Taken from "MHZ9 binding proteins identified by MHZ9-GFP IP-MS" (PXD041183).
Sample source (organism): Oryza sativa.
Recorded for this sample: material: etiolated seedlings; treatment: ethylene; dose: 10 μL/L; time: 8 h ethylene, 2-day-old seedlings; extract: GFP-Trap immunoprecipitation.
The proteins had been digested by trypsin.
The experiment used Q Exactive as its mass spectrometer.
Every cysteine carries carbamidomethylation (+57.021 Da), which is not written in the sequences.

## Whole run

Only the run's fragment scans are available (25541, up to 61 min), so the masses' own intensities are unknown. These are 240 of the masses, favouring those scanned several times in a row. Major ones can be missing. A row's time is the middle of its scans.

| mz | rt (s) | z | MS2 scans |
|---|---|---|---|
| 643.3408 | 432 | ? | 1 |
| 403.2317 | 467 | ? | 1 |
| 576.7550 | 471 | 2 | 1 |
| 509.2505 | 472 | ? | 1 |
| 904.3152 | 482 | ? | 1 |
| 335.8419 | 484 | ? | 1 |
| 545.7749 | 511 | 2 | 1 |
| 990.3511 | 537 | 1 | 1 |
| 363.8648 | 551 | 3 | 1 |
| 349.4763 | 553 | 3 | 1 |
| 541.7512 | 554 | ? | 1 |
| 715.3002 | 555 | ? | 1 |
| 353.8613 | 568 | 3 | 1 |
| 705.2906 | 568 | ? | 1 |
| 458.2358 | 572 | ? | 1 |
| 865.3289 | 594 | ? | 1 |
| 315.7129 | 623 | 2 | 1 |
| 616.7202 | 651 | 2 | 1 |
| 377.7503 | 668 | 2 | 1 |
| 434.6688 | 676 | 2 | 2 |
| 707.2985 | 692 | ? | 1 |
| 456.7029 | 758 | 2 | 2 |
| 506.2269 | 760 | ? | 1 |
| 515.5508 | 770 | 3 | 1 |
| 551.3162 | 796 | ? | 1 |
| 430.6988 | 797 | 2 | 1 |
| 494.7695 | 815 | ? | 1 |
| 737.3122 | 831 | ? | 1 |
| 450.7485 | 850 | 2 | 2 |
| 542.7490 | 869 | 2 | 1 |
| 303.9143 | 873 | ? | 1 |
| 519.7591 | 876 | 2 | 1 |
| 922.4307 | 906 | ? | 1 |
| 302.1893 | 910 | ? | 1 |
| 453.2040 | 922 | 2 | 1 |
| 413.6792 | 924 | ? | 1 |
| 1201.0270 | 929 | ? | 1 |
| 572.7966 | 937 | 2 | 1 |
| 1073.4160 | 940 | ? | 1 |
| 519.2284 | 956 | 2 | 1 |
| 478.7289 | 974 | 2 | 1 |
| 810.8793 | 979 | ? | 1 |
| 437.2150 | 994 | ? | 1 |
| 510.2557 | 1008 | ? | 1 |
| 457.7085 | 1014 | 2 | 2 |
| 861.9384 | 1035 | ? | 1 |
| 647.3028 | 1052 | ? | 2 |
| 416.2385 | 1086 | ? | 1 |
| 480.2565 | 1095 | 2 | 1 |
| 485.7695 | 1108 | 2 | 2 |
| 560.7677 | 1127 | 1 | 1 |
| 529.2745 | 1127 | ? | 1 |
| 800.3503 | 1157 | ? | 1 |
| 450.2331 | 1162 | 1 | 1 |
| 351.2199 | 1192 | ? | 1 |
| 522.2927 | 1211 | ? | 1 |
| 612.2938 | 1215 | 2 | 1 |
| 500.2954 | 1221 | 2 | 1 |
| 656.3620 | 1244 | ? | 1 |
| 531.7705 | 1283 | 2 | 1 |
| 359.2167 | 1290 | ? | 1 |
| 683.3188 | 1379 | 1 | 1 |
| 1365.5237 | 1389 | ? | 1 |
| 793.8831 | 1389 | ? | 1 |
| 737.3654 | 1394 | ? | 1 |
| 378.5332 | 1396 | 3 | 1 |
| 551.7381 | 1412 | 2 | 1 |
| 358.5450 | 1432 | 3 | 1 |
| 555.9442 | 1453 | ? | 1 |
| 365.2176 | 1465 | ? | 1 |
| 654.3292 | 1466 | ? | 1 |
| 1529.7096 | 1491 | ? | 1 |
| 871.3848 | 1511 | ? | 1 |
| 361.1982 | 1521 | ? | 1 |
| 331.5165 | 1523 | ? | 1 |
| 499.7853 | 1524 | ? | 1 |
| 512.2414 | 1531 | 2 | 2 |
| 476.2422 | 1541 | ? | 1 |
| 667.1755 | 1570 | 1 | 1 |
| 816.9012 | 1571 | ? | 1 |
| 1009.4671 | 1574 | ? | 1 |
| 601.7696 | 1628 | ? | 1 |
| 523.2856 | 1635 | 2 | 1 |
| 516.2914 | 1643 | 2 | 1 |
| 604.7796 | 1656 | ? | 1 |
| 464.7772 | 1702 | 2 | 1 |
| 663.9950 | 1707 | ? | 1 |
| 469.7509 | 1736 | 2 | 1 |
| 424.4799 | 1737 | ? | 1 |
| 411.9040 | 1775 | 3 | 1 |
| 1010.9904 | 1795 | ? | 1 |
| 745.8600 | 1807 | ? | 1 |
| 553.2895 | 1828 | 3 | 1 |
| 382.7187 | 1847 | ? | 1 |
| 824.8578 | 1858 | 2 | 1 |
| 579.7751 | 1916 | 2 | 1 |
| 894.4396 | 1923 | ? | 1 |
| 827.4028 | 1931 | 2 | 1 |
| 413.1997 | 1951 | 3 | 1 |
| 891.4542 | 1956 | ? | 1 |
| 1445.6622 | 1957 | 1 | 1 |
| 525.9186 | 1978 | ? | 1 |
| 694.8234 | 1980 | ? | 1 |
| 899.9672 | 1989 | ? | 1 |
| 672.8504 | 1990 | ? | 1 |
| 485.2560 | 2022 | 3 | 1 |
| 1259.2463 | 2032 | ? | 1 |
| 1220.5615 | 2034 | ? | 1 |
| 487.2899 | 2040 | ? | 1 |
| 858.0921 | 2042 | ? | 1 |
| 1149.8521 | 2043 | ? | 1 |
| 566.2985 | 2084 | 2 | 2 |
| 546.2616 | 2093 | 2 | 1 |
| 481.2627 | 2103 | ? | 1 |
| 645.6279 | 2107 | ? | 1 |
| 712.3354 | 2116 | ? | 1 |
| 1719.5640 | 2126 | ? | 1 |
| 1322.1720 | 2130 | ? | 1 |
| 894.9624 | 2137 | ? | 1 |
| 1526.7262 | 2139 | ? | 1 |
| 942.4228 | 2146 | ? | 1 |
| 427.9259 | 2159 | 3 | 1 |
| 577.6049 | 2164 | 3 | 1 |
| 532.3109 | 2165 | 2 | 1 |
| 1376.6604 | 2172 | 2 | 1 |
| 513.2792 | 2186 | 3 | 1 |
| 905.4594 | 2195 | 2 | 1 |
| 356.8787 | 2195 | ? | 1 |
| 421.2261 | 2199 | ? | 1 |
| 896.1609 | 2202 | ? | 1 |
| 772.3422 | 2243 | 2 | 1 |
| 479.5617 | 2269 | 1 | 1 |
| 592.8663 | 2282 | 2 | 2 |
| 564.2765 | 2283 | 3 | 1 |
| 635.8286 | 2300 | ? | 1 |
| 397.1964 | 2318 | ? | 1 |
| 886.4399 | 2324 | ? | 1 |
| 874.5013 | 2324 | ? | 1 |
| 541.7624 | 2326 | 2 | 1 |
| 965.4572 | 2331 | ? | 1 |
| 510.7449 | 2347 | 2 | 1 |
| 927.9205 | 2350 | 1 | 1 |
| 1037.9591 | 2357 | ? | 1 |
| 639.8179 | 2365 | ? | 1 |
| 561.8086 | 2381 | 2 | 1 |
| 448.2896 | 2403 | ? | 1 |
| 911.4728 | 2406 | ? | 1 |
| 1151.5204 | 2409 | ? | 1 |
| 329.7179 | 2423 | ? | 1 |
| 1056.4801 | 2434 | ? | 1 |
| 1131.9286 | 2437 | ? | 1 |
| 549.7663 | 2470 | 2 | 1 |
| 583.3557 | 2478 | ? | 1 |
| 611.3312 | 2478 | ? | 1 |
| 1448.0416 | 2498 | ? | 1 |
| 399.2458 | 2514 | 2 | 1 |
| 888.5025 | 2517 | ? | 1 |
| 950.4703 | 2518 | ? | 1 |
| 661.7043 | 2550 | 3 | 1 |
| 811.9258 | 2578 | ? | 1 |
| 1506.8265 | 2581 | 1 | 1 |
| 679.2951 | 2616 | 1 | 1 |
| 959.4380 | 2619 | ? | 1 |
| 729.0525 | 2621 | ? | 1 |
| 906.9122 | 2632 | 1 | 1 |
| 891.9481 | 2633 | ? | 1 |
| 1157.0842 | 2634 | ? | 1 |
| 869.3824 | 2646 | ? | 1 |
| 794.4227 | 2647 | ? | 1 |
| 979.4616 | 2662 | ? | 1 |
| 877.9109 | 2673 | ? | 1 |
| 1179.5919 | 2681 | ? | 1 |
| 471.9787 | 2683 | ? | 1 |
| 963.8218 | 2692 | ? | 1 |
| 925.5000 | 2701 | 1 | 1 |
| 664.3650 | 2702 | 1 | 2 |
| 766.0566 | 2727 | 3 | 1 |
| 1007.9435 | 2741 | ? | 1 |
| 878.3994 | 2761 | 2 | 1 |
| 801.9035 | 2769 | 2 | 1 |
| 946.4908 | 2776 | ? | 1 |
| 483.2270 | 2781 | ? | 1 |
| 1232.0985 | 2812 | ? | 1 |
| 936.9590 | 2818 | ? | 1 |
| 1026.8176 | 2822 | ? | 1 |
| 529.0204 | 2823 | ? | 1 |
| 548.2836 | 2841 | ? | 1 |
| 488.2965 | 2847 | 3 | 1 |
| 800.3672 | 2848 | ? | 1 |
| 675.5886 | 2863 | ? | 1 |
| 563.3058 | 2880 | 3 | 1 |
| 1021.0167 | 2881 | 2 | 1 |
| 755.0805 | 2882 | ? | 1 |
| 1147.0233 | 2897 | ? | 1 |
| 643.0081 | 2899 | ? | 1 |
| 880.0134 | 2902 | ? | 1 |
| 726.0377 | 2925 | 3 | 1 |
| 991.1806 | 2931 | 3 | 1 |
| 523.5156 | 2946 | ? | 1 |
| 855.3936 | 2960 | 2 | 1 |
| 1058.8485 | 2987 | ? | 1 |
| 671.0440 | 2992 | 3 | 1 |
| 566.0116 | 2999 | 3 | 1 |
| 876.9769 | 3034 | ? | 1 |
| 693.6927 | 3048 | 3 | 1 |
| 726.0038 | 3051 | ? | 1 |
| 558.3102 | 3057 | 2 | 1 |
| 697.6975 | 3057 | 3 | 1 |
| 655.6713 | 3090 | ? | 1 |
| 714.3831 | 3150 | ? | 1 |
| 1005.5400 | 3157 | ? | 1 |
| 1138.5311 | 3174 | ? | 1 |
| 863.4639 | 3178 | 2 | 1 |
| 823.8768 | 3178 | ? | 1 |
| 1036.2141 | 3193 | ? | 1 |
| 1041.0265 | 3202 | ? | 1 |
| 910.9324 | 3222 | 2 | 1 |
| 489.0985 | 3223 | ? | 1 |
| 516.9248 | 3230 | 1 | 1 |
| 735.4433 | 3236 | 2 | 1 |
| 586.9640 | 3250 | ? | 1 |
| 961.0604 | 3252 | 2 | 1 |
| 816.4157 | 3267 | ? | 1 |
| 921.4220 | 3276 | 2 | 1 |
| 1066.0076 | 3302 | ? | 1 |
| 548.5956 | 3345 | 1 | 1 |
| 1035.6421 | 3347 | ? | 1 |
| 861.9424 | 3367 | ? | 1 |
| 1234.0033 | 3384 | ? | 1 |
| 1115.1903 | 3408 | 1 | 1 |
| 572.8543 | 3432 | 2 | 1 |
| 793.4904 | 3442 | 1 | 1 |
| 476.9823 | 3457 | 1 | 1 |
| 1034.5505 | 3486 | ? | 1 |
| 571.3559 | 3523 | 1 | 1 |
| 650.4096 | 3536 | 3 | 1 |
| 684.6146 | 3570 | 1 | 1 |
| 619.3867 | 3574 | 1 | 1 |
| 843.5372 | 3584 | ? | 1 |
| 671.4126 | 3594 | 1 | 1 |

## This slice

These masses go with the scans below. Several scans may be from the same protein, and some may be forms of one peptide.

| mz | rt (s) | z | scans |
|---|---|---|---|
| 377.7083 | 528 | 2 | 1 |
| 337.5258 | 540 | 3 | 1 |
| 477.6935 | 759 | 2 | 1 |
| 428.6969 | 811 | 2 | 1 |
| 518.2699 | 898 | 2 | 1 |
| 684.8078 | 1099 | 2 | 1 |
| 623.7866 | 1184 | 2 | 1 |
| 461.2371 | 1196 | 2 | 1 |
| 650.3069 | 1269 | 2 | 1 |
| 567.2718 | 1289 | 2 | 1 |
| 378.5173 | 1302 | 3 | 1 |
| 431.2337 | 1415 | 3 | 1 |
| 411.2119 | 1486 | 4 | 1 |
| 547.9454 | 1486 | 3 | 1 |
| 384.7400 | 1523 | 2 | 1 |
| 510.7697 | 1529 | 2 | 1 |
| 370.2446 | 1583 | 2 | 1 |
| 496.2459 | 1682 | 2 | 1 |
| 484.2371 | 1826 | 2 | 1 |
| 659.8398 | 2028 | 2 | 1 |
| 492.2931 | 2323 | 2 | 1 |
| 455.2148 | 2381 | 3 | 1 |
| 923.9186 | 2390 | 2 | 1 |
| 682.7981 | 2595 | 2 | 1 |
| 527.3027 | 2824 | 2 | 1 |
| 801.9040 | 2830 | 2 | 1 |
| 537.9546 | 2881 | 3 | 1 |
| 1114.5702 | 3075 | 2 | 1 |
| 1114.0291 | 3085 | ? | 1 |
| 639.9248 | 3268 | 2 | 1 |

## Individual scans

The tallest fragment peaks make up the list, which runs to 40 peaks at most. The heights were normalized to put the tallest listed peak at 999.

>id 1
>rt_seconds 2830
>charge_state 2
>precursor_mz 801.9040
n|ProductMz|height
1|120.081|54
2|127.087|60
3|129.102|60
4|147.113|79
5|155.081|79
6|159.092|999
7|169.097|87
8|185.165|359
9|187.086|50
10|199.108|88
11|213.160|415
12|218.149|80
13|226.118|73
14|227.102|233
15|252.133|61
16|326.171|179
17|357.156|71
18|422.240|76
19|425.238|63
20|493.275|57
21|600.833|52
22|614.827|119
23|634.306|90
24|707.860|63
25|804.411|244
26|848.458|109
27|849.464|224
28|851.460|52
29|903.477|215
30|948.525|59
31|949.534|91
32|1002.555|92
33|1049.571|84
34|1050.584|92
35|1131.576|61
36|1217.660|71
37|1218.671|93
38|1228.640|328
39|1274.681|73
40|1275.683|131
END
Explained peaks: [(129.102, "y1-18"), (147.113, "y1"), (159.092, "imm. W"), (199.108, "int. PE-28"), (218.149, "y2"), (227.102, "int. PE"), (326.171, "int. PEV"), (357.156, "b3-18"), (425.238, "int. PEVV"), (614.827, "y12(2+)"), (634.306, "y6"), (707.860, "y13(2+)"), (804.411, "y8"), (903.477, "y9"), (1002.555, "y10"), (1131.576, "y11"), (1228.640, "y12")]
Likeliest peptide: TSWPEVVGLSAEEAK [almost certain, 99%]

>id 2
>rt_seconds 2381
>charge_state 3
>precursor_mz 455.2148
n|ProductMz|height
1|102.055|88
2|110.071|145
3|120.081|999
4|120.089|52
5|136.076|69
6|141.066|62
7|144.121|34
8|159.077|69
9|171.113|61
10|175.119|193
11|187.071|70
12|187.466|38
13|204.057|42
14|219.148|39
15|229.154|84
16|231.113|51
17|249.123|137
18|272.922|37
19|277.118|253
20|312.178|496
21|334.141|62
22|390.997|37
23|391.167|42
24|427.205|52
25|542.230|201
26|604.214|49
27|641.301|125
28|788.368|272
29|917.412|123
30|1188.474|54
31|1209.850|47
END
Explained peaks: [(102.055, "imm. E"), (110.071, "imm. H"), (120.081, "imm. F"), (159.077, "int. GE-28"), (171.113, "b2"), (175.119, "y1"), (187.071, "int. GE"), (249.123, "int. EF-28"), (277.118, "int. EF"), (312.178, "y2"), (334.141, "int. GEF"), (427.205, "y3"), (542.230, "y4"), (641.301, "y5"), (788.368, "y6"), (917.412, "y7")]
Likeliest peptide: IGEFEFVDDHR [almost certain, 99%]

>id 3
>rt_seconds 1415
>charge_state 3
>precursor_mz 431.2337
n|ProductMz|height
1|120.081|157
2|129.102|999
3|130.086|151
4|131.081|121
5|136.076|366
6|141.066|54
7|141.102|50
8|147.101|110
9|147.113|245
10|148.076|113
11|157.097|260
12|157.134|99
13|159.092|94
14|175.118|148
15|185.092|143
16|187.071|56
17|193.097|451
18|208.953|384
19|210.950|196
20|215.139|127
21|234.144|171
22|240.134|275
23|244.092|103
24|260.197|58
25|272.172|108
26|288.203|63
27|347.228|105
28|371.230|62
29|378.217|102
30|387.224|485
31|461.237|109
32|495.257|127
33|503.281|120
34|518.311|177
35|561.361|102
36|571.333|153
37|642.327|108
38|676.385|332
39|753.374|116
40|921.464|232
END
Explained peaks: [(129.102, "y1-18"), (130.086, "y1-17"), (136.076, "imm. Y"), (147.113, "y1"), (215.139, "a2"), (260.197, "y2"), (371.230, "b3"), (461.237, "y8(2+)"), (503.281, "y4"), (753.374, "y6"), (921.464, "y8")]
Likeliest peptide: LEKPASYDQIK [almost certain, 99%]

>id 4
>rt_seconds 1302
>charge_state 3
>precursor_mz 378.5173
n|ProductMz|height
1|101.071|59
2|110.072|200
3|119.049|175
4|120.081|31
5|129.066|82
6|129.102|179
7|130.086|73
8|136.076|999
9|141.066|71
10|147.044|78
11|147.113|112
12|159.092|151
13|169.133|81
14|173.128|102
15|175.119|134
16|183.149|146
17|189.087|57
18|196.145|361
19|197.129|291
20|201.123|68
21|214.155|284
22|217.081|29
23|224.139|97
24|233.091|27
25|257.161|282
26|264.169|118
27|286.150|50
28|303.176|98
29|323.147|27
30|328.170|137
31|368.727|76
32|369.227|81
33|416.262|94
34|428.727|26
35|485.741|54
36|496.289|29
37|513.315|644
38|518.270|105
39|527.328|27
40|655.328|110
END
Explained peaks: [(101.071, "imm. Q"), (110.072, "imm. H"), (129.102, "y1-18"), (130.086, "y1-17"), (136.076, "imm. Y"), (147.113, "y1"), (159.092, "imm. W"), (323.147, "int. HGQ"), (328.170, "y5(2+)"), (485.741, "y8(2+)"), (518.270, "y4"), (655.328, "y5")]
Likeliest peptide: YDTVHGQWK [almost certain, 98%]

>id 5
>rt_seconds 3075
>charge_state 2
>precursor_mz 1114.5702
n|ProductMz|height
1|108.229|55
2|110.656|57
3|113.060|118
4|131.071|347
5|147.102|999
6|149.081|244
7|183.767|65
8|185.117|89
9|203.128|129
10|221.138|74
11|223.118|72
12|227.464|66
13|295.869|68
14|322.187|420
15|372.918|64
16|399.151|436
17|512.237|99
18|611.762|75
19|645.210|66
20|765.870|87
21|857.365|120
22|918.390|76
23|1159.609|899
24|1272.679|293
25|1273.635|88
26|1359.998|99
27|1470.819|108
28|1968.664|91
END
Explained peaks: [(322.187, "y2"), (399.151, "int. PDAD"), (645.210, "b6"), (857.365, "b8"), (1159.609, "y11"), (1272.679, "y12"), (1470.819, "y14")]
Likeliest peptide: DMPDADIVVLPAGSPVTLDFR [highly likely, 90%]

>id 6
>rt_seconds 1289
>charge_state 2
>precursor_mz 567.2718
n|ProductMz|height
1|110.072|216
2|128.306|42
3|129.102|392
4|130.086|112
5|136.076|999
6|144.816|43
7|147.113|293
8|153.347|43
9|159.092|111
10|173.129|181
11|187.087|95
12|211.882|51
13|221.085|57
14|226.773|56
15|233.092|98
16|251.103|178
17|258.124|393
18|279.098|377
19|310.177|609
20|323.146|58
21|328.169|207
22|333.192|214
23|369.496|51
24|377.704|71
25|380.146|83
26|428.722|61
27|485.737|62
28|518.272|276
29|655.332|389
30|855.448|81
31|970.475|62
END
Same neutral mass as scan 4, at another charge and at about the same time. Recurring here: that scan's y1, y4, y5, y5(2+) and y8(2+).
Explained peaks: [(110.072, "imm. H"), (129.102, "y1-18"), (130.086, "y1-17"), (136.076, "imm. Y"), (147.113, "y1"), (159.092, "imm. W"), (251.103, "a2"), (279.098, "b2"), (323.146, "int. HGQ"), (328.169, "y5(2+)"), (333.192, "y2"), (377.704, "y6(2+)"), (380.146, "b3"), (485.737, "y8(2+)"), (518.272, "y4"), (655.332, "y5"), (855.448, "y7"), (970.475, "y8")]
Likeliest peptide: YDTVHGQWK [almost certain, 99%]

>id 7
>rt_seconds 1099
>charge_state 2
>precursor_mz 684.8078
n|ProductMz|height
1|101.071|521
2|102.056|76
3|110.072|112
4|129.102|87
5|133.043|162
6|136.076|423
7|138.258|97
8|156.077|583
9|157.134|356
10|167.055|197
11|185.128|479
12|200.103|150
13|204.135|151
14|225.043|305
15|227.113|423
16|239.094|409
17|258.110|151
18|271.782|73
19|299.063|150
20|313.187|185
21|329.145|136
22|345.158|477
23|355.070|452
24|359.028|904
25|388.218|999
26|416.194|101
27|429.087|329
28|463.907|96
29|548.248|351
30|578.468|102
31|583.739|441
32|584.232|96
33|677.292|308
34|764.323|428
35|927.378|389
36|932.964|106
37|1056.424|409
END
Explained peaks: [(101.071, "imm. Q"), (102.056, "imm. E"), (129.102, "y1-18"), (133.043, "imm. C(cam)"), (136.076, "imm. Y"), (157.134, "a2"), (185.128, "b2"), (200.103, "int. AQ"), (204.135, "y2"), (258.110, "int. QE"), (313.187, "b3"), (329.145, "int. AQE"), (388.218, "y4"), (548.248, "y5"), (583.739, "y10-18(2+)"), (584.232, "y10-17(2+)"), (677.292, "y6"), (764.323, "y7"), (927.378, "y8"), (1056.424, "y9")]
Likeliest peptide: IAQEYSECPSGK [almost certain, 99%]

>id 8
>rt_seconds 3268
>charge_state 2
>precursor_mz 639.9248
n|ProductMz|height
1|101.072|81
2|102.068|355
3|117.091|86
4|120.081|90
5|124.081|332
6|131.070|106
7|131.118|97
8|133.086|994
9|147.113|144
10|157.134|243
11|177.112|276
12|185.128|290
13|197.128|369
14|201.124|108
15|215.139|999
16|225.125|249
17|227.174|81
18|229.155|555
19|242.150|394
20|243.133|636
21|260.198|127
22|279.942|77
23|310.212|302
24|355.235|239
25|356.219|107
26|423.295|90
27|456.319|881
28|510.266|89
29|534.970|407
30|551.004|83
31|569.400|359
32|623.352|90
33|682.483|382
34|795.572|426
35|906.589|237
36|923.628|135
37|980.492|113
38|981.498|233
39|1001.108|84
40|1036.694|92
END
Explained peaks: [(101.072, "imm. Q"), (147.113, "y1"), (197.128, "int. PV"), (215.139, "a2"), (225.125, "b2-18"), (227.174, "int. LL"), (242.150, "int. LQ"), (243.133, "b2"), (260.198, "y2"), (310.212, "int. LPV"), (355.235, "int. LLQ"), (356.219, "b3"), (423.295, "int. LLPV"), (456.319, "y4"), (569.400, "y5"), (682.483, "y6"), (795.572, "y7"), (906.589, "y8-17"), (923.628, "y8"), (1036.694, "y9")]
Likeliest peptide: ELLQLLLPVLK [almost certain, 99%]

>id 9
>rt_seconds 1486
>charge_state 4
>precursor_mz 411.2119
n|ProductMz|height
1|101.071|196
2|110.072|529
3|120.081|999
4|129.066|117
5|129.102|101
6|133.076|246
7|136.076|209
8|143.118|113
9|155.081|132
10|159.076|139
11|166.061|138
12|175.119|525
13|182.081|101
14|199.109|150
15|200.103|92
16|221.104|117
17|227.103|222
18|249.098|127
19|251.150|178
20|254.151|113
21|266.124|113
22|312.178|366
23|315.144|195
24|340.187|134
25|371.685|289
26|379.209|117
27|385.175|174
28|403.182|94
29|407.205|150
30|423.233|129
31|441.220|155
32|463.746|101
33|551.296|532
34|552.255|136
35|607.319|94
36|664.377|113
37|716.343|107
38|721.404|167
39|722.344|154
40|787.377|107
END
Explained peaks: [(101.071, "imm. Q"), (110.072, "imm. H"), (120.081, "imm. F"), (175.119, "y1"), (199.109, "int. PE-28"), (227.103, "int. PE"), (251.150, "b2"), (266.124, "int. HQ"), (312.178, "y2"), (340.187, "int. PEL"), (371.685, "b6(2+)"), (379.209, "b3"), (403.182, "int. HQH"), (441.220, "y3"), (463.746, "b8(2+)"), (552.255, "y4-17"), (716.343, "y5")]
Likeliest peptide: IHQHPELAFQEHR [almost certain, 99%]

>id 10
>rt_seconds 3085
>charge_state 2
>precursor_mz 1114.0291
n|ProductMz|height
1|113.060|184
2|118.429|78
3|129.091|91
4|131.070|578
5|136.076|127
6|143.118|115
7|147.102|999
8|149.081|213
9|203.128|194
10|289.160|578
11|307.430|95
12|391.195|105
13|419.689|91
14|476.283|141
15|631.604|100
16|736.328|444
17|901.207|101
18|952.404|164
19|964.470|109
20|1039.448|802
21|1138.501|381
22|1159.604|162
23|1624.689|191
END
Explained peaks: [(136.076, "imm. Y"), (143.118, "a2"), (289.160, "y2"), (736.328, "y6"), (952.404, "y8"), (1039.448, "y9"), (1138.501, "y10"), (1624.689, "y14")]
Likeliest peptide: GILGYVEEDLVSTDFQGDNR [highly likely, 90%]

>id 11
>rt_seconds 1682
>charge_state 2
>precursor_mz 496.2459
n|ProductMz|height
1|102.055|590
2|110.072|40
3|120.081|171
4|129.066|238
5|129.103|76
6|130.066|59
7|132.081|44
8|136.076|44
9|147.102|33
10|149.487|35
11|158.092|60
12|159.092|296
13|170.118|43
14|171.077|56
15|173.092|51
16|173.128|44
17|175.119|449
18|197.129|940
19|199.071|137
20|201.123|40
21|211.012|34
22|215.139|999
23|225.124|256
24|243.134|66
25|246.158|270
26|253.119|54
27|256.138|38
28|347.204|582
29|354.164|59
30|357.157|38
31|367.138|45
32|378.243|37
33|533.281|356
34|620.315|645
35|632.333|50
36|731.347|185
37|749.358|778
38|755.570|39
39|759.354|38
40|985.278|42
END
Explained peaks: [(102.055, "a1"), (158.092, "y1-17"), (159.092, "imm. W"), (173.092, "int. TA"), (175.119, "y1"), (215.139, "a2"), (225.124, "b2-18"), (243.134, "b2"), (246.158, "y2"), (347.204, "y3"), (354.164, "b3-18"), (533.281, "y4"), (620.315, "y5"), (731.347, "y6-18"), (749.358, "y6")]
Likeliest peptide: EIESWTAR [almost certain, 99%]

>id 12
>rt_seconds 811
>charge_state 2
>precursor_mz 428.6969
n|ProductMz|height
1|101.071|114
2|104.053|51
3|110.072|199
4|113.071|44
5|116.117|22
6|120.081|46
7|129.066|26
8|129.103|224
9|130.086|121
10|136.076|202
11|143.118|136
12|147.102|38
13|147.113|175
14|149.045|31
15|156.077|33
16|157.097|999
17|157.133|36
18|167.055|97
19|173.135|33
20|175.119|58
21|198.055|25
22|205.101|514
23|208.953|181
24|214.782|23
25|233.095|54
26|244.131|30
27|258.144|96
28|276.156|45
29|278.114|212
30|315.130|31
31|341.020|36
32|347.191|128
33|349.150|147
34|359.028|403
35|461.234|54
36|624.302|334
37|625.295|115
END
Explained peaks: [(104.053, "imm. M"), (129.103, "y1-18"), (130.086, "y1-17"), (136.076, "imm. Y"), (147.113, "y1"), (205.101, "a2"), (233.095, "b2"), (258.144, "y2-18"), (276.156, "y2"), (315.130, "int. NAE"), (347.191, "y3"), (349.150, "int. YNA"), (461.234, "y4"), (624.302, "y5")]
Likeliest peptide: TMYNAEK [almost certain, 98%]

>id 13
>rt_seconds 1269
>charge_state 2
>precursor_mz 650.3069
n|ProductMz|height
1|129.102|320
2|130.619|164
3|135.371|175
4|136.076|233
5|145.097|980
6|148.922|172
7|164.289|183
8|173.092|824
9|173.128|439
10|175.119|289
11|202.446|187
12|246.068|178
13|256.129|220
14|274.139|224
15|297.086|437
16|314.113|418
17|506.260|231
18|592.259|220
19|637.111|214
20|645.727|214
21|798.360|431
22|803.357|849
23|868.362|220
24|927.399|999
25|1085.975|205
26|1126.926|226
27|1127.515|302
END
Explained peaks: [(136.076, "imm. Y"), (145.097, "a2"), (173.092, "b2"), (175.119, "y1"), (256.129, "b3-18"), (274.139, "b3"), (506.260, "y4"), (798.360, "y6"), (927.399, "y7"), (1127.515, "y9")]
Likeliest peptide: TATVEYETETR [almost certain, 99%]

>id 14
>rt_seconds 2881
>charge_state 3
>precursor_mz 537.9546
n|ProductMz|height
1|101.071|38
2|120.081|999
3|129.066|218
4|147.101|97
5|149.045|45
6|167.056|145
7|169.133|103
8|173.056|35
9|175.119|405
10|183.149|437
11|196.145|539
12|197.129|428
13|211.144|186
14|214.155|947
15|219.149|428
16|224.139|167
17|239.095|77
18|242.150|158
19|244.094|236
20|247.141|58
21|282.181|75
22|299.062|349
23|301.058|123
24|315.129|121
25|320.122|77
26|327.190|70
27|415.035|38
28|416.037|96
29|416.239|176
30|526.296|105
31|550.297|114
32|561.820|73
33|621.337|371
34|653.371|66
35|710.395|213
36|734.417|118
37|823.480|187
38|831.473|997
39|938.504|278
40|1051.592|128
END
Explained peaks: [(120.081, "imm. F"), (175.119, "y1"), (219.149, "a2"), (244.094, "int. GDA"), (247.141, "b2"), (315.129, "int. GDAA"), (320.122, "int. FGD"), (327.190, "y5(2+)"), (526.296, "y9(2+)"), (561.820, "y10(2+)"), (653.371, "y5"), (710.395, "y6"), (823.480, "y7"), (938.504, "y8"), (1051.592, "y9")]
Likeliest peptide: VFGDAALDLGHELVR [almost certain, 99%]
Probably mixed in: QIPIAFLDR/2 at m/z 536.81, with b2 242.150, y4 550.297, y5 621.337, y6 734.417, y7 831.473

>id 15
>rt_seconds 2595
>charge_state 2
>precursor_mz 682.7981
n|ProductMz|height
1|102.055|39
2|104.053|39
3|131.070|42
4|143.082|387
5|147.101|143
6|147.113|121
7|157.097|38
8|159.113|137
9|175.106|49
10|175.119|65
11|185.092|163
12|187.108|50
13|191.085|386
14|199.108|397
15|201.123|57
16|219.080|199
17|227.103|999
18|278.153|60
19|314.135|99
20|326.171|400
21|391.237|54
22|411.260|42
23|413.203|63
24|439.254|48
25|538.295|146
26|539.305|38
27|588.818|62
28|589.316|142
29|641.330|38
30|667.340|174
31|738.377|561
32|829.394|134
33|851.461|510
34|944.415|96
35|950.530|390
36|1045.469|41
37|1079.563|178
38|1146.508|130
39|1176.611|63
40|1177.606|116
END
Explained peaks: [(104.053, "imm. M"), (147.113, "y1"), (191.085, "a2"), (219.080, "b2"), (278.153, "y2"), (391.237, "y3"), (641.330, "y5"), (829.394, "y7"), (944.415, "y8"), (1045.469, "y9"), (1146.508, "y10")]
Likeliest peptide: SMTTDGMSYLMK [almost certain, 99%]
Probably mixed in: VSPEVIAEYTVR/2 at m/z 681.87, with y1 175.119, b2 187.108, b4 413.203, y4 538.295, y5 667.340, y6 738.377, y7 851.461, y8 950.530

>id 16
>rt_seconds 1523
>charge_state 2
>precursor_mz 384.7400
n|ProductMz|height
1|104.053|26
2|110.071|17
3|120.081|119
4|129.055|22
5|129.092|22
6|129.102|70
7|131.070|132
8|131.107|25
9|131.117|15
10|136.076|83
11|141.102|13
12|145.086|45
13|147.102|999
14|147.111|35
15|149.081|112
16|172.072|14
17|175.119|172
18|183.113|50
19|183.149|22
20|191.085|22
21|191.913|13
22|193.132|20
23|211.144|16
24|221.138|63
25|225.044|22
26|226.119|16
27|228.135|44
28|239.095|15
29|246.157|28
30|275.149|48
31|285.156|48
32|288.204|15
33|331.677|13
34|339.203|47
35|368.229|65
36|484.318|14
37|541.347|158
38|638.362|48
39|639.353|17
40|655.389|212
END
Explained peaks: [(175.119, "y1"), (228.135, "b2"), (285.156, "b3"), (288.204, "y2"), (368.229, "y3-17"), (541.347, "y5"), (638.362, "y6-17"), (655.389, "y6")]
Likeliest peptide: INGVPIR [almost certain, 98%]

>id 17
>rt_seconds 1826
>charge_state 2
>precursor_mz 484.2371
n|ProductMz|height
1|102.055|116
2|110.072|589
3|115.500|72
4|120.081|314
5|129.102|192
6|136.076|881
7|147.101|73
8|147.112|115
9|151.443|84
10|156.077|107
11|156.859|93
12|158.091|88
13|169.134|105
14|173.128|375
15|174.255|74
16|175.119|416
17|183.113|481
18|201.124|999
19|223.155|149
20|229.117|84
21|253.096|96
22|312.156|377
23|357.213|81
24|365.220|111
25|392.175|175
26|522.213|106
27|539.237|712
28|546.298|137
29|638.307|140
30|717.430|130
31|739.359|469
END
Explained peaks: [(102.055, "a1"), (120.081, "imm. F"), (158.091, "y1-17"), (175.119, "y1"), (201.124, "a2"), (229.117, "b2"), (312.156, "b3-18"), (392.175, "y3"), (522.213, "y4-17"), (539.237, "y4"), (638.307, "y5"), (739.359, "y6")]
Likeliest peptide: EVTVFGCR [almost certain, 98%]

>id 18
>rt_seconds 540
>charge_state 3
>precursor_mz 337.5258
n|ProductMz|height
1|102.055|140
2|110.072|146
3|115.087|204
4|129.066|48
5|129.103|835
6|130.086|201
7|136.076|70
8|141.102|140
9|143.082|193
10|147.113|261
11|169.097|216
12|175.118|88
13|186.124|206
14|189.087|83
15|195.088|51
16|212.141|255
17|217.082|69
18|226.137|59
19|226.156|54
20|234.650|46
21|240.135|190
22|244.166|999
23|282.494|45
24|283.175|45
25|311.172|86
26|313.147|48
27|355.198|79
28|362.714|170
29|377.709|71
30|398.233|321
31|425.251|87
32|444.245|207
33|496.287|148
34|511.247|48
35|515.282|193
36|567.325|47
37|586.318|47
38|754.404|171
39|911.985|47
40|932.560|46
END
Explained peaks: [(102.055, "imm. E"), (115.087, "int. AA-28"), (129.066, "b2"), (129.103, "y1-18"), (130.086, "y1-17"), (143.082, "int. AA"), (147.113, "y1"), (169.097, "b4-17(2+)"), (186.124, "int. GK"), (226.156, "y2-18"), (240.135, "b3-17"), (244.166, "y2"), (283.175, "int. GKP"), (311.172, "b8-17(2+)"), (355.198, "y3-18"), (377.709, "y8(2+)"), (425.251, "b5"), (444.245, "y4"), (496.287, "b6"), (511.247, "int. PAAAAE"), (515.282, "y5"), (567.325, "b7"), (586.318, "y6"), (754.404, "y8")]
Likeliest peptide: AGKPAAAAEPK [almost certain, 99%]

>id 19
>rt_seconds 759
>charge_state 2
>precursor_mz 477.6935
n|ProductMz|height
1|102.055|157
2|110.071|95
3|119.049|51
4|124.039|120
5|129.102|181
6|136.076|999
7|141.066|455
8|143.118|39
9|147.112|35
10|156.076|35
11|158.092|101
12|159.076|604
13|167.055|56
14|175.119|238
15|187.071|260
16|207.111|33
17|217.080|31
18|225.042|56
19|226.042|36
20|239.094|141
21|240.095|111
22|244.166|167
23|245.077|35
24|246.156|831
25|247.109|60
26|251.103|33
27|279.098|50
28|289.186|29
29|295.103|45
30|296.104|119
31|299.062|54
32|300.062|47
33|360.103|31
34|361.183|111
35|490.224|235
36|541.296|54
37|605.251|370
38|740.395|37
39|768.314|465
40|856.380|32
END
Explained peaks: [(102.055, "imm. E"), (136.076, "imm. Y"), (158.092, "y1-17"), (159.076, "a2"), (175.119, "y1"), (187.071, "b2"), (217.080, "int. DE-28"), (245.077, "int. DE"), (246.156, "y2"), (251.103, "int. YD-28"), (279.098, "int. YD"), (360.103, "int. DED"), (361.183, "y3"), (490.224, "y4"), (605.251, "y5"), (768.314, "y6")]
Likeliest peptide: GEYDEDAR [almost certain, 99%]

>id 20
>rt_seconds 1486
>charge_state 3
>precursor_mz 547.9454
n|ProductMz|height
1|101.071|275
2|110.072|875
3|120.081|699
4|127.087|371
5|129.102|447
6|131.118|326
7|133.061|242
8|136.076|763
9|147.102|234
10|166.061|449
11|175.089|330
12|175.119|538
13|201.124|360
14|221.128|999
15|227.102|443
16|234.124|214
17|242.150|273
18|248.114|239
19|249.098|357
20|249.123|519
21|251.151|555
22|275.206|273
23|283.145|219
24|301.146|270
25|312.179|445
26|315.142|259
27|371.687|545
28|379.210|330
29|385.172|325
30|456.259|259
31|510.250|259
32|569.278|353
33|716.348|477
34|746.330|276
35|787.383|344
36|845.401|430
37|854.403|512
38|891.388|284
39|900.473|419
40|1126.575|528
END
The same neutral mass as scan 9, at another charge and at about the same time. Shared peaks include scan 9's b2, b3, b6(2+), y1, y2 and y5.
Explained peaks: [(101.071, "imm. Q"), (110.072, "imm. H"), (120.081, "imm. F"), (175.119, "y1"), (251.151, "b2"), (312.179, "y2"), (371.687, "b6(2+)"), (379.210, "b3"), (510.250, "y12(3+)"), (569.278, "y4"), (716.348, "y5"), (787.383, "y6"), (900.473, "y7"), (1126.575, "y9")]
Likeliest peptide: IHQHPELAFQEHR [almost certain, 99%]

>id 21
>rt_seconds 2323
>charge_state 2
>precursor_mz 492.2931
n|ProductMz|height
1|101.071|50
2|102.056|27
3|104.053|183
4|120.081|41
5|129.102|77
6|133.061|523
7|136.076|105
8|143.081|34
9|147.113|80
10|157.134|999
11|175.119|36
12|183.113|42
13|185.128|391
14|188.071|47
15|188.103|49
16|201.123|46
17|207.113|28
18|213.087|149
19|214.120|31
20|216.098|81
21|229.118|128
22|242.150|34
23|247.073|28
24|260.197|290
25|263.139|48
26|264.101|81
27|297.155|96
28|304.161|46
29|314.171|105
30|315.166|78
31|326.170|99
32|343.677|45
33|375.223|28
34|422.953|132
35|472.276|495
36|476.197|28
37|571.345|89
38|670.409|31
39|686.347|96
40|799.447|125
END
Explained peaks: [(102.056, "imm. E"), (129.102, "y1-18"), (147.113, "y1"), (157.134, "a2"), (185.128, "b2"), (201.123, "int. EV-28"), (213.087, "int. PD"), (229.118, "int. EV"), (260.197, "y2"), (314.171, "b3"), (326.170, "int. PDL"), (375.223, "y3"), (472.276, "y4"), (571.345, "y5"), (670.409, "y6"), (799.447, "y7")]
Likeliest peptide: AIEVVPDLK [almost certain, 99%]

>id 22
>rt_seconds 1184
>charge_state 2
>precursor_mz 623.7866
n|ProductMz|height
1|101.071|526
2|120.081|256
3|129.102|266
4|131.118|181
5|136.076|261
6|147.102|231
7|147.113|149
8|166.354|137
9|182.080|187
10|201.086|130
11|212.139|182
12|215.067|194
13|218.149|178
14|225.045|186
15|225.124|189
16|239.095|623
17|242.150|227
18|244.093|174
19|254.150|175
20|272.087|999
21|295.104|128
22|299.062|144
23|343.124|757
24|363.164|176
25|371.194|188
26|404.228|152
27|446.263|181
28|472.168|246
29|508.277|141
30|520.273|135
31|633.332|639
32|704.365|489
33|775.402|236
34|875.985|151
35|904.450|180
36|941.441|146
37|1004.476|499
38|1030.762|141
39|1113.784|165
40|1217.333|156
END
Explained peaks: [(215.067, "b2"), (244.093, "a3"), (272.087, "b3"), (343.124, "b4"), (404.228, "y4"), (472.168, "b5"), (633.332, "y7"), (704.365, "y8"), (775.402, "y9"), (904.450, "y10")]
Likeliest peptide: [+42.0106]-GDGAEAAGATAASR [almost certain, 99%]

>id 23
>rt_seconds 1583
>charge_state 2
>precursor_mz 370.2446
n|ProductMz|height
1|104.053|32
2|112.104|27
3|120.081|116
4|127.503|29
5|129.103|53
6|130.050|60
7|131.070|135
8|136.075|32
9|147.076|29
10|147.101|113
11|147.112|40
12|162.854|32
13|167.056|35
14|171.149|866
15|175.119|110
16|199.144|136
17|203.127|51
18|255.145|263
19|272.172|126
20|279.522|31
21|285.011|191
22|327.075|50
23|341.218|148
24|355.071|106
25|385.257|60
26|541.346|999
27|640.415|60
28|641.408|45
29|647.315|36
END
Explained peaks: [(171.149, "a2"), (175.119, "y1"), (199.144, "b2"), (255.145, "y2-17"), (272.172, "y2"), (385.257, "y3"), (541.346, "y5"), (640.415, "y6")]
Likeliest peptide: VVGVIPR [highly likely, 85%]

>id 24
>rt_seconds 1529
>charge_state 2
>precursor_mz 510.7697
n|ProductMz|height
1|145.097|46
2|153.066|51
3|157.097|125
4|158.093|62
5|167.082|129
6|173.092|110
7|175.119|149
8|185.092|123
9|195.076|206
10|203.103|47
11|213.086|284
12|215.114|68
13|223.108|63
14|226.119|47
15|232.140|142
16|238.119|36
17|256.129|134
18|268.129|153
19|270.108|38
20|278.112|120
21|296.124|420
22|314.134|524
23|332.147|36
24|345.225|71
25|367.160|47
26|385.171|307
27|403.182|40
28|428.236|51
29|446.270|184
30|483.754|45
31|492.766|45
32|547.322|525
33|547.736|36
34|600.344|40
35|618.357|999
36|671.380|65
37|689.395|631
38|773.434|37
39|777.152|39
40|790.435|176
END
Explained peaks: [(145.097, "int. TA-28"), (158.093, "y1-17"), (173.092, "int. TA"), (175.119, "y1"), (203.103, "a2"), (213.086, "b2-18"), (215.114, "y2-17"), (232.140, "y2"), (314.134, "b3-18"), (332.147, "b3"), (345.225, "y3"), (385.171, "b4-18"), (403.182, "b4"), (446.270, "y4"), (547.322, "y5"), (600.344, "y6-18"), (618.357, "y6"), (671.380, "y7-18"), (689.395, "y7"), (790.435, "y8")]
Likeliest peptide: [+42.0106]-STTAATTLGR [almost certain, 99%]

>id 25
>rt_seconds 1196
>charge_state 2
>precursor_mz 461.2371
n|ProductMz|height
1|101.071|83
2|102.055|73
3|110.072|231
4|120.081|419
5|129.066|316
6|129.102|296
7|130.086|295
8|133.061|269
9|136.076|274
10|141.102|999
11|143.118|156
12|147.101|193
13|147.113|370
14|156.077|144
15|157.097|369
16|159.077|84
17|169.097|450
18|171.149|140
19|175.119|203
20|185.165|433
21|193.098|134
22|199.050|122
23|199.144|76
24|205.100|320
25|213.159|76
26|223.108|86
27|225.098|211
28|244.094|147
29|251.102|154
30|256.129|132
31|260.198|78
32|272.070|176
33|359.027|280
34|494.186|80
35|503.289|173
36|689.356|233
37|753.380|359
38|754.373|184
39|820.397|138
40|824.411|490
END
Relative to scan 3, the neutral mass is about 370.22 Da lighter. The peaks in common include that scan's y1, y2, y4 and y6.
Explained peaks: [(101.071, "imm. Q"), (129.102, "y1-18"), (130.086, "y1-17"), (136.076, "imm. Y"), (141.102, "a2"), (147.113, "y1"), (169.097, "b2"), (256.129, "b3"), (260.198, "y2"), (494.186, "int. SYDQ"), (503.289, "y4"), (753.380, "y6"), (824.411, "y7")]
Likeliest peptide: PASYDQIK [almost certain, 99%]

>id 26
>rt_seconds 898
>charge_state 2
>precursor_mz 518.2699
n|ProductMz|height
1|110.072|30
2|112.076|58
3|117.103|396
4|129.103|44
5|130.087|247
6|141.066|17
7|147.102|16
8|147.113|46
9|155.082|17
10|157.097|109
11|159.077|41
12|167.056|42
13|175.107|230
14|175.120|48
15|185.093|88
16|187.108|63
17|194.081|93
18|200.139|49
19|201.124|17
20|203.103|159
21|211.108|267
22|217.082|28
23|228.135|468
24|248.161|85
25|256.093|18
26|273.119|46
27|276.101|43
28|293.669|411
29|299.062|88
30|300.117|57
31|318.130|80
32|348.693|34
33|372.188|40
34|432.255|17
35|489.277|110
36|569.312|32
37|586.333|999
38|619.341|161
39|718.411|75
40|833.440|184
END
Explained peaks: [(129.103, "y1-18"), (130.087, "y1-17"), (147.113, "y1"), (175.107, "a2"), (185.093, "b2-18"), (203.103, "b2"), (248.161, "y2"), (273.119, "int. TGN"), (300.117, "b3-18"), (318.130, "b3"), (372.188, "int. VTGN"), (619.341, "y6"), (718.411, "y7"), (833.440, "y8")]
Likeliest peptide: TTDVTGNVTK [almost certain, 99%]

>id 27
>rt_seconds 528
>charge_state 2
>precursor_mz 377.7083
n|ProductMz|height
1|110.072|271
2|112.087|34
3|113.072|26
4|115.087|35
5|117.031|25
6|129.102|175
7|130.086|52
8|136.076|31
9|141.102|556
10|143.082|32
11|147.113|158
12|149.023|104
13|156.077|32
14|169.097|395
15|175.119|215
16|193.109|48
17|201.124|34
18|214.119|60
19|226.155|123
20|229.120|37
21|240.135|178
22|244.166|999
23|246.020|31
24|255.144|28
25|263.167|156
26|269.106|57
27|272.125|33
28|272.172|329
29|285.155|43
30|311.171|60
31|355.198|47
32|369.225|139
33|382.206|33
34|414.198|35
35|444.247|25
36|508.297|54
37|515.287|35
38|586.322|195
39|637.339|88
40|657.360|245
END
Against scan 18, this peptide measures about 256.15 Da lighter. The peaks in common include scan 18's y1, y2, y4, y5 and y6. Shifted by that mass: scan 18's b5 to 169.097 (b2 here), b6 to 240.135 (b3 here), b7 to 311.171 (b4 here).
Explained peaks: [(115.087, "int. AA-28"), (129.102, "y1-18"), (130.086, "y1-17"), (141.102, "a2"), (143.082, "int. AA"), (147.113, "y1"), (169.097, "b2"), (214.119, "int. AAA"), (226.155, "y2-18"), (240.135, "b3"), (244.166, "y2"), (272.125, "int. AAE"), (285.155, "y6-17(2+)"), (311.171, "b4"), (355.198, "y3-18"), (382.206, "b5"), (444.247, "y4"), (515.287, "y5"), (586.322, "y6"), (657.360, "y7")]
Likeliest peptide: PAAAAEPK [almost certain, 99%]

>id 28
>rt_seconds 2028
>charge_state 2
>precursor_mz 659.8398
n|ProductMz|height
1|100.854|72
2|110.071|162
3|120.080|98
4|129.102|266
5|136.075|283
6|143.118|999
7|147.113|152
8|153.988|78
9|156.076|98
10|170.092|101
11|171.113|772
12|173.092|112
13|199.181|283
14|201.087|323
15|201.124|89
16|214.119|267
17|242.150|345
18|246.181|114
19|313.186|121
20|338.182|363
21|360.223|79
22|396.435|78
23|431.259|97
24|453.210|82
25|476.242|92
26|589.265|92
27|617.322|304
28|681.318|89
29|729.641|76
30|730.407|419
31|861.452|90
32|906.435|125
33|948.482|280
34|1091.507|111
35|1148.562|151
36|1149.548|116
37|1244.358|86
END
Explained peaks: [(129.102, "y1-18"), (143.118, "a2"), (147.113, "y1"), (171.113, "b2"), (173.092, "int. AE-28"), (201.087, "int. AE"), (214.119, "int. NV"), (242.150, "b3"), (246.181, "y2"), (360.223, "y3"), (431.259, "y4"), (589.265, "b6"), (617.322, "y6"), (730.407, "y7"), (861.452, "y8"), (948.482, "y9"), (1148.562, "y11")]
Likeliest peptide: AVAESMLGEANVK [almost certain, 99%]

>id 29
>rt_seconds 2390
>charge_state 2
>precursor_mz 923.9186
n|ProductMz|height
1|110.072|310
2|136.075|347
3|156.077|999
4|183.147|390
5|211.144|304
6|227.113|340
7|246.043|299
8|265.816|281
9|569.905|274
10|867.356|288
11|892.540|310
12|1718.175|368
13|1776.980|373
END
Explained peaks: [(110.072, "imm. H"), (136.075, "imm. Y"), (156.077, "y1"), (183.147, "a2"), (211.144, "b2"), (227.113, "y2")]
Likeliest peptide: LPPYPATVNDEEMYAH [about even, 60%]

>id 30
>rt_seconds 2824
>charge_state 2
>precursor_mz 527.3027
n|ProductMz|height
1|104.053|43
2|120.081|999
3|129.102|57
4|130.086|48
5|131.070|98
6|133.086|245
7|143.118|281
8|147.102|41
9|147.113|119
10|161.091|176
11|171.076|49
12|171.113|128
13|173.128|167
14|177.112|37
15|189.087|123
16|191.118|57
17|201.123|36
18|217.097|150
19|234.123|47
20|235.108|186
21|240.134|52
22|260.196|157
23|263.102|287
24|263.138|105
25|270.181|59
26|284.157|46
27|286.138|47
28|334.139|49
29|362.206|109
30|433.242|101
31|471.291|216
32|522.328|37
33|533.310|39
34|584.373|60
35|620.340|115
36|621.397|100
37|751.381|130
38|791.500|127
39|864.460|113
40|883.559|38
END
Explained peaks: [(120.081, "imm. F"), (129.102, "y1-18"), (130.086, "y1-17"), (143.118, "int. AV-28"), (147.113, "y1"), (171.113, "int. AV"), (235.108, "a2"), (260.196, "y2"), (263.102, "b2"), (263.138, "int. VY"), (270.181, "int. AVV"), (286.138, "int. DAV"), (334.139, "b3"), (362.206, "int. VVY"), (433.242, "int. AVVY"), (522.328, "y4"), (621.397, "y5"), (791.500, "y7")]
Likeliest peptide: FDAVVYVLK [almost certain, 99%]

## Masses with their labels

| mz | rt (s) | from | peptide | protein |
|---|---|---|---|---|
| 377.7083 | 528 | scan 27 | PAAAAEPK | 60S ribosomal protein L6 (Q69L78) |
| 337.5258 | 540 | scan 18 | AGKPAAAAEPK | 60S ribosomal protein L6 (Q69L78) |
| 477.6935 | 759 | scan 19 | GEYDEDAR | Vacuolar protein sorting-associated protein 29 (A0A0N7KF22) |
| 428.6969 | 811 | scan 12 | TMYNAEK | Small ribosomal subunit protein uS8c (A0A0P0VJ25) |
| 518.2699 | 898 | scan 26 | TTDVTGNVTK | Elongation factor Tu (A0A0P0VL59) |
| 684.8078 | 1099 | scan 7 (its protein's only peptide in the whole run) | IAQEYSECPSGK | Peptidyl-prolyl cis-trans isomerase (A3BYR8) (rests on one peptide) |
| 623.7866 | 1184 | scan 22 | [+42.0106]-GDGAEAAGATAASR | LOGL7 |
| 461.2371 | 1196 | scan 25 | PASYDQIK | GAPC2 (or a close relative) |
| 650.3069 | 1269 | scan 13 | TATVEYETETR | Elongation factor Tu (A0A0P0VL59) |
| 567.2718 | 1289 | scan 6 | YDTVHGQWK | GAPC2 (or a close relative) |
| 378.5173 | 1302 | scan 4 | YDTVHGQWK | GAPC2 (or a close relative) |
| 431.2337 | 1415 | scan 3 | LEKPASYDQIK | GAPC2 (or a close relative) |
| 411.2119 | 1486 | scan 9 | IHQHPELAFQEHR | ILL3 (or a close relative) |
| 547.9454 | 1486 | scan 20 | IHQHPELAFQEHR | ILL3 (or a close relative) |
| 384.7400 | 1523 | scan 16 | INGVPIR | 60S ribosomal protein L6 (Q69L78) |
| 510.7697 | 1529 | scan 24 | [+42.0106]-STTAATTLGR | ILL3 |
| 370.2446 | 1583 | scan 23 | VVGVIPR | LOGL7 |
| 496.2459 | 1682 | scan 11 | EIESWTAR | Small ribosomal subunit protein uS8c (A0A0P0VJ25) |
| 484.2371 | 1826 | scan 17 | EVTVFGCR | GAPC2 |
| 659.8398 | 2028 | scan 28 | AVAESMLGEANVK | ILL3 |
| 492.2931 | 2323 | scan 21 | AIEVVPDLK | 60S ribosomal protein L6 (Q69L78) |
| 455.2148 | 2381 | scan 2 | IGEFEFVDDHR | Small ribosomal subunit protein uS8c (A0A0P0VJ25) |
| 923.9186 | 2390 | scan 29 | LPPYPATVNDEEMYAH (uncertain) | ILL3, if the peptide is right |
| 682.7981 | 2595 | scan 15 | SMTTDGMSYLMK | ILL3 |
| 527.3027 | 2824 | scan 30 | FDAVVYVLK | Elongation factor Tu (A0A0P0VL59) |
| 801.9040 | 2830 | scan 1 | TSWPEVVGLSAEEAK | Os12g0548450 protein (A0A8J8YMT6) |
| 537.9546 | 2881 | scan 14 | VFGDAALDLGHELVR | LOGL7 |
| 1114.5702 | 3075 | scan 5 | DMPDADIVVLPAGSPVTLDFR | Os12g0548450 protein (A0A8J8YMT6) |
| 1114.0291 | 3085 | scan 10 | GILGYVEEDLVSTDFQGDNR | GAPC2 |
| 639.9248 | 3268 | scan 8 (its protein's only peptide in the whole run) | ELLQLLLPVLK | Purple acid phosphatase (Q10PD0) (rests on one peptide) |

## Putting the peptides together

- Scans 1 and 5: 2 peptides of Os12g0548450 protein (Os12g0548450, A0A8J8YMT6). These scans cover residues 19-33 and 39-59 of its 77 residues.
- Scans 2, 11 and 12: 3 peptides of Small ribosomal subunit protein uS8c (Os02g0478600, A0A0P0VJ25). These scans cover residues 13-19, 47-57 and 85-92 of its 130 residues.
- Scans 3, 4, 6, 10, 17 and 25: 5 peptides of Glyceraldehyde-3-phosphate dehydrogenase 2, cytosolic (GAPC2, Q7FAH2). These scans cover residues 49-57, 75-82, 251-261 and 274-293 of its 337 residues. 3 of the peptides could also come from a close relative.
- Scans 9, 15, 20, 24 and 28: 4 peptides of IAA-amino acid hydrolase ILR1-like 3 (ILL3, Q851L5). These scans cover residues 2-11, 33-45, 271-282 and 326-338 of its 417 residues. 1 of the peptides could also come from a close relative. Scan 29 may belong here too.
- Scans 13, 26 and 30: 3 peptides of Elongation factor Tu (OJ1126_D09.31-1, A0A0P0VL59). These scans cover residues 123-133, 373-381 and 403-412 of its 467 residues.
- Scans 14, 22 and 23: 3 peptides of Probable cytokinin riboside 5'-monophosphate phosphoribohydrolase LOGL7 (LOGL7, Q5TKP8). These scans cover residues 2-15, 32-46 and 75-81 of its 223 residues.
- Scans 16, 18, 21 and 27: 4 peptides of 60S ribosomal protein L6 (Os02g0591700, Q69L78). These scans cover residues 39-49, 112-118 and 191-199 of its 219 residues.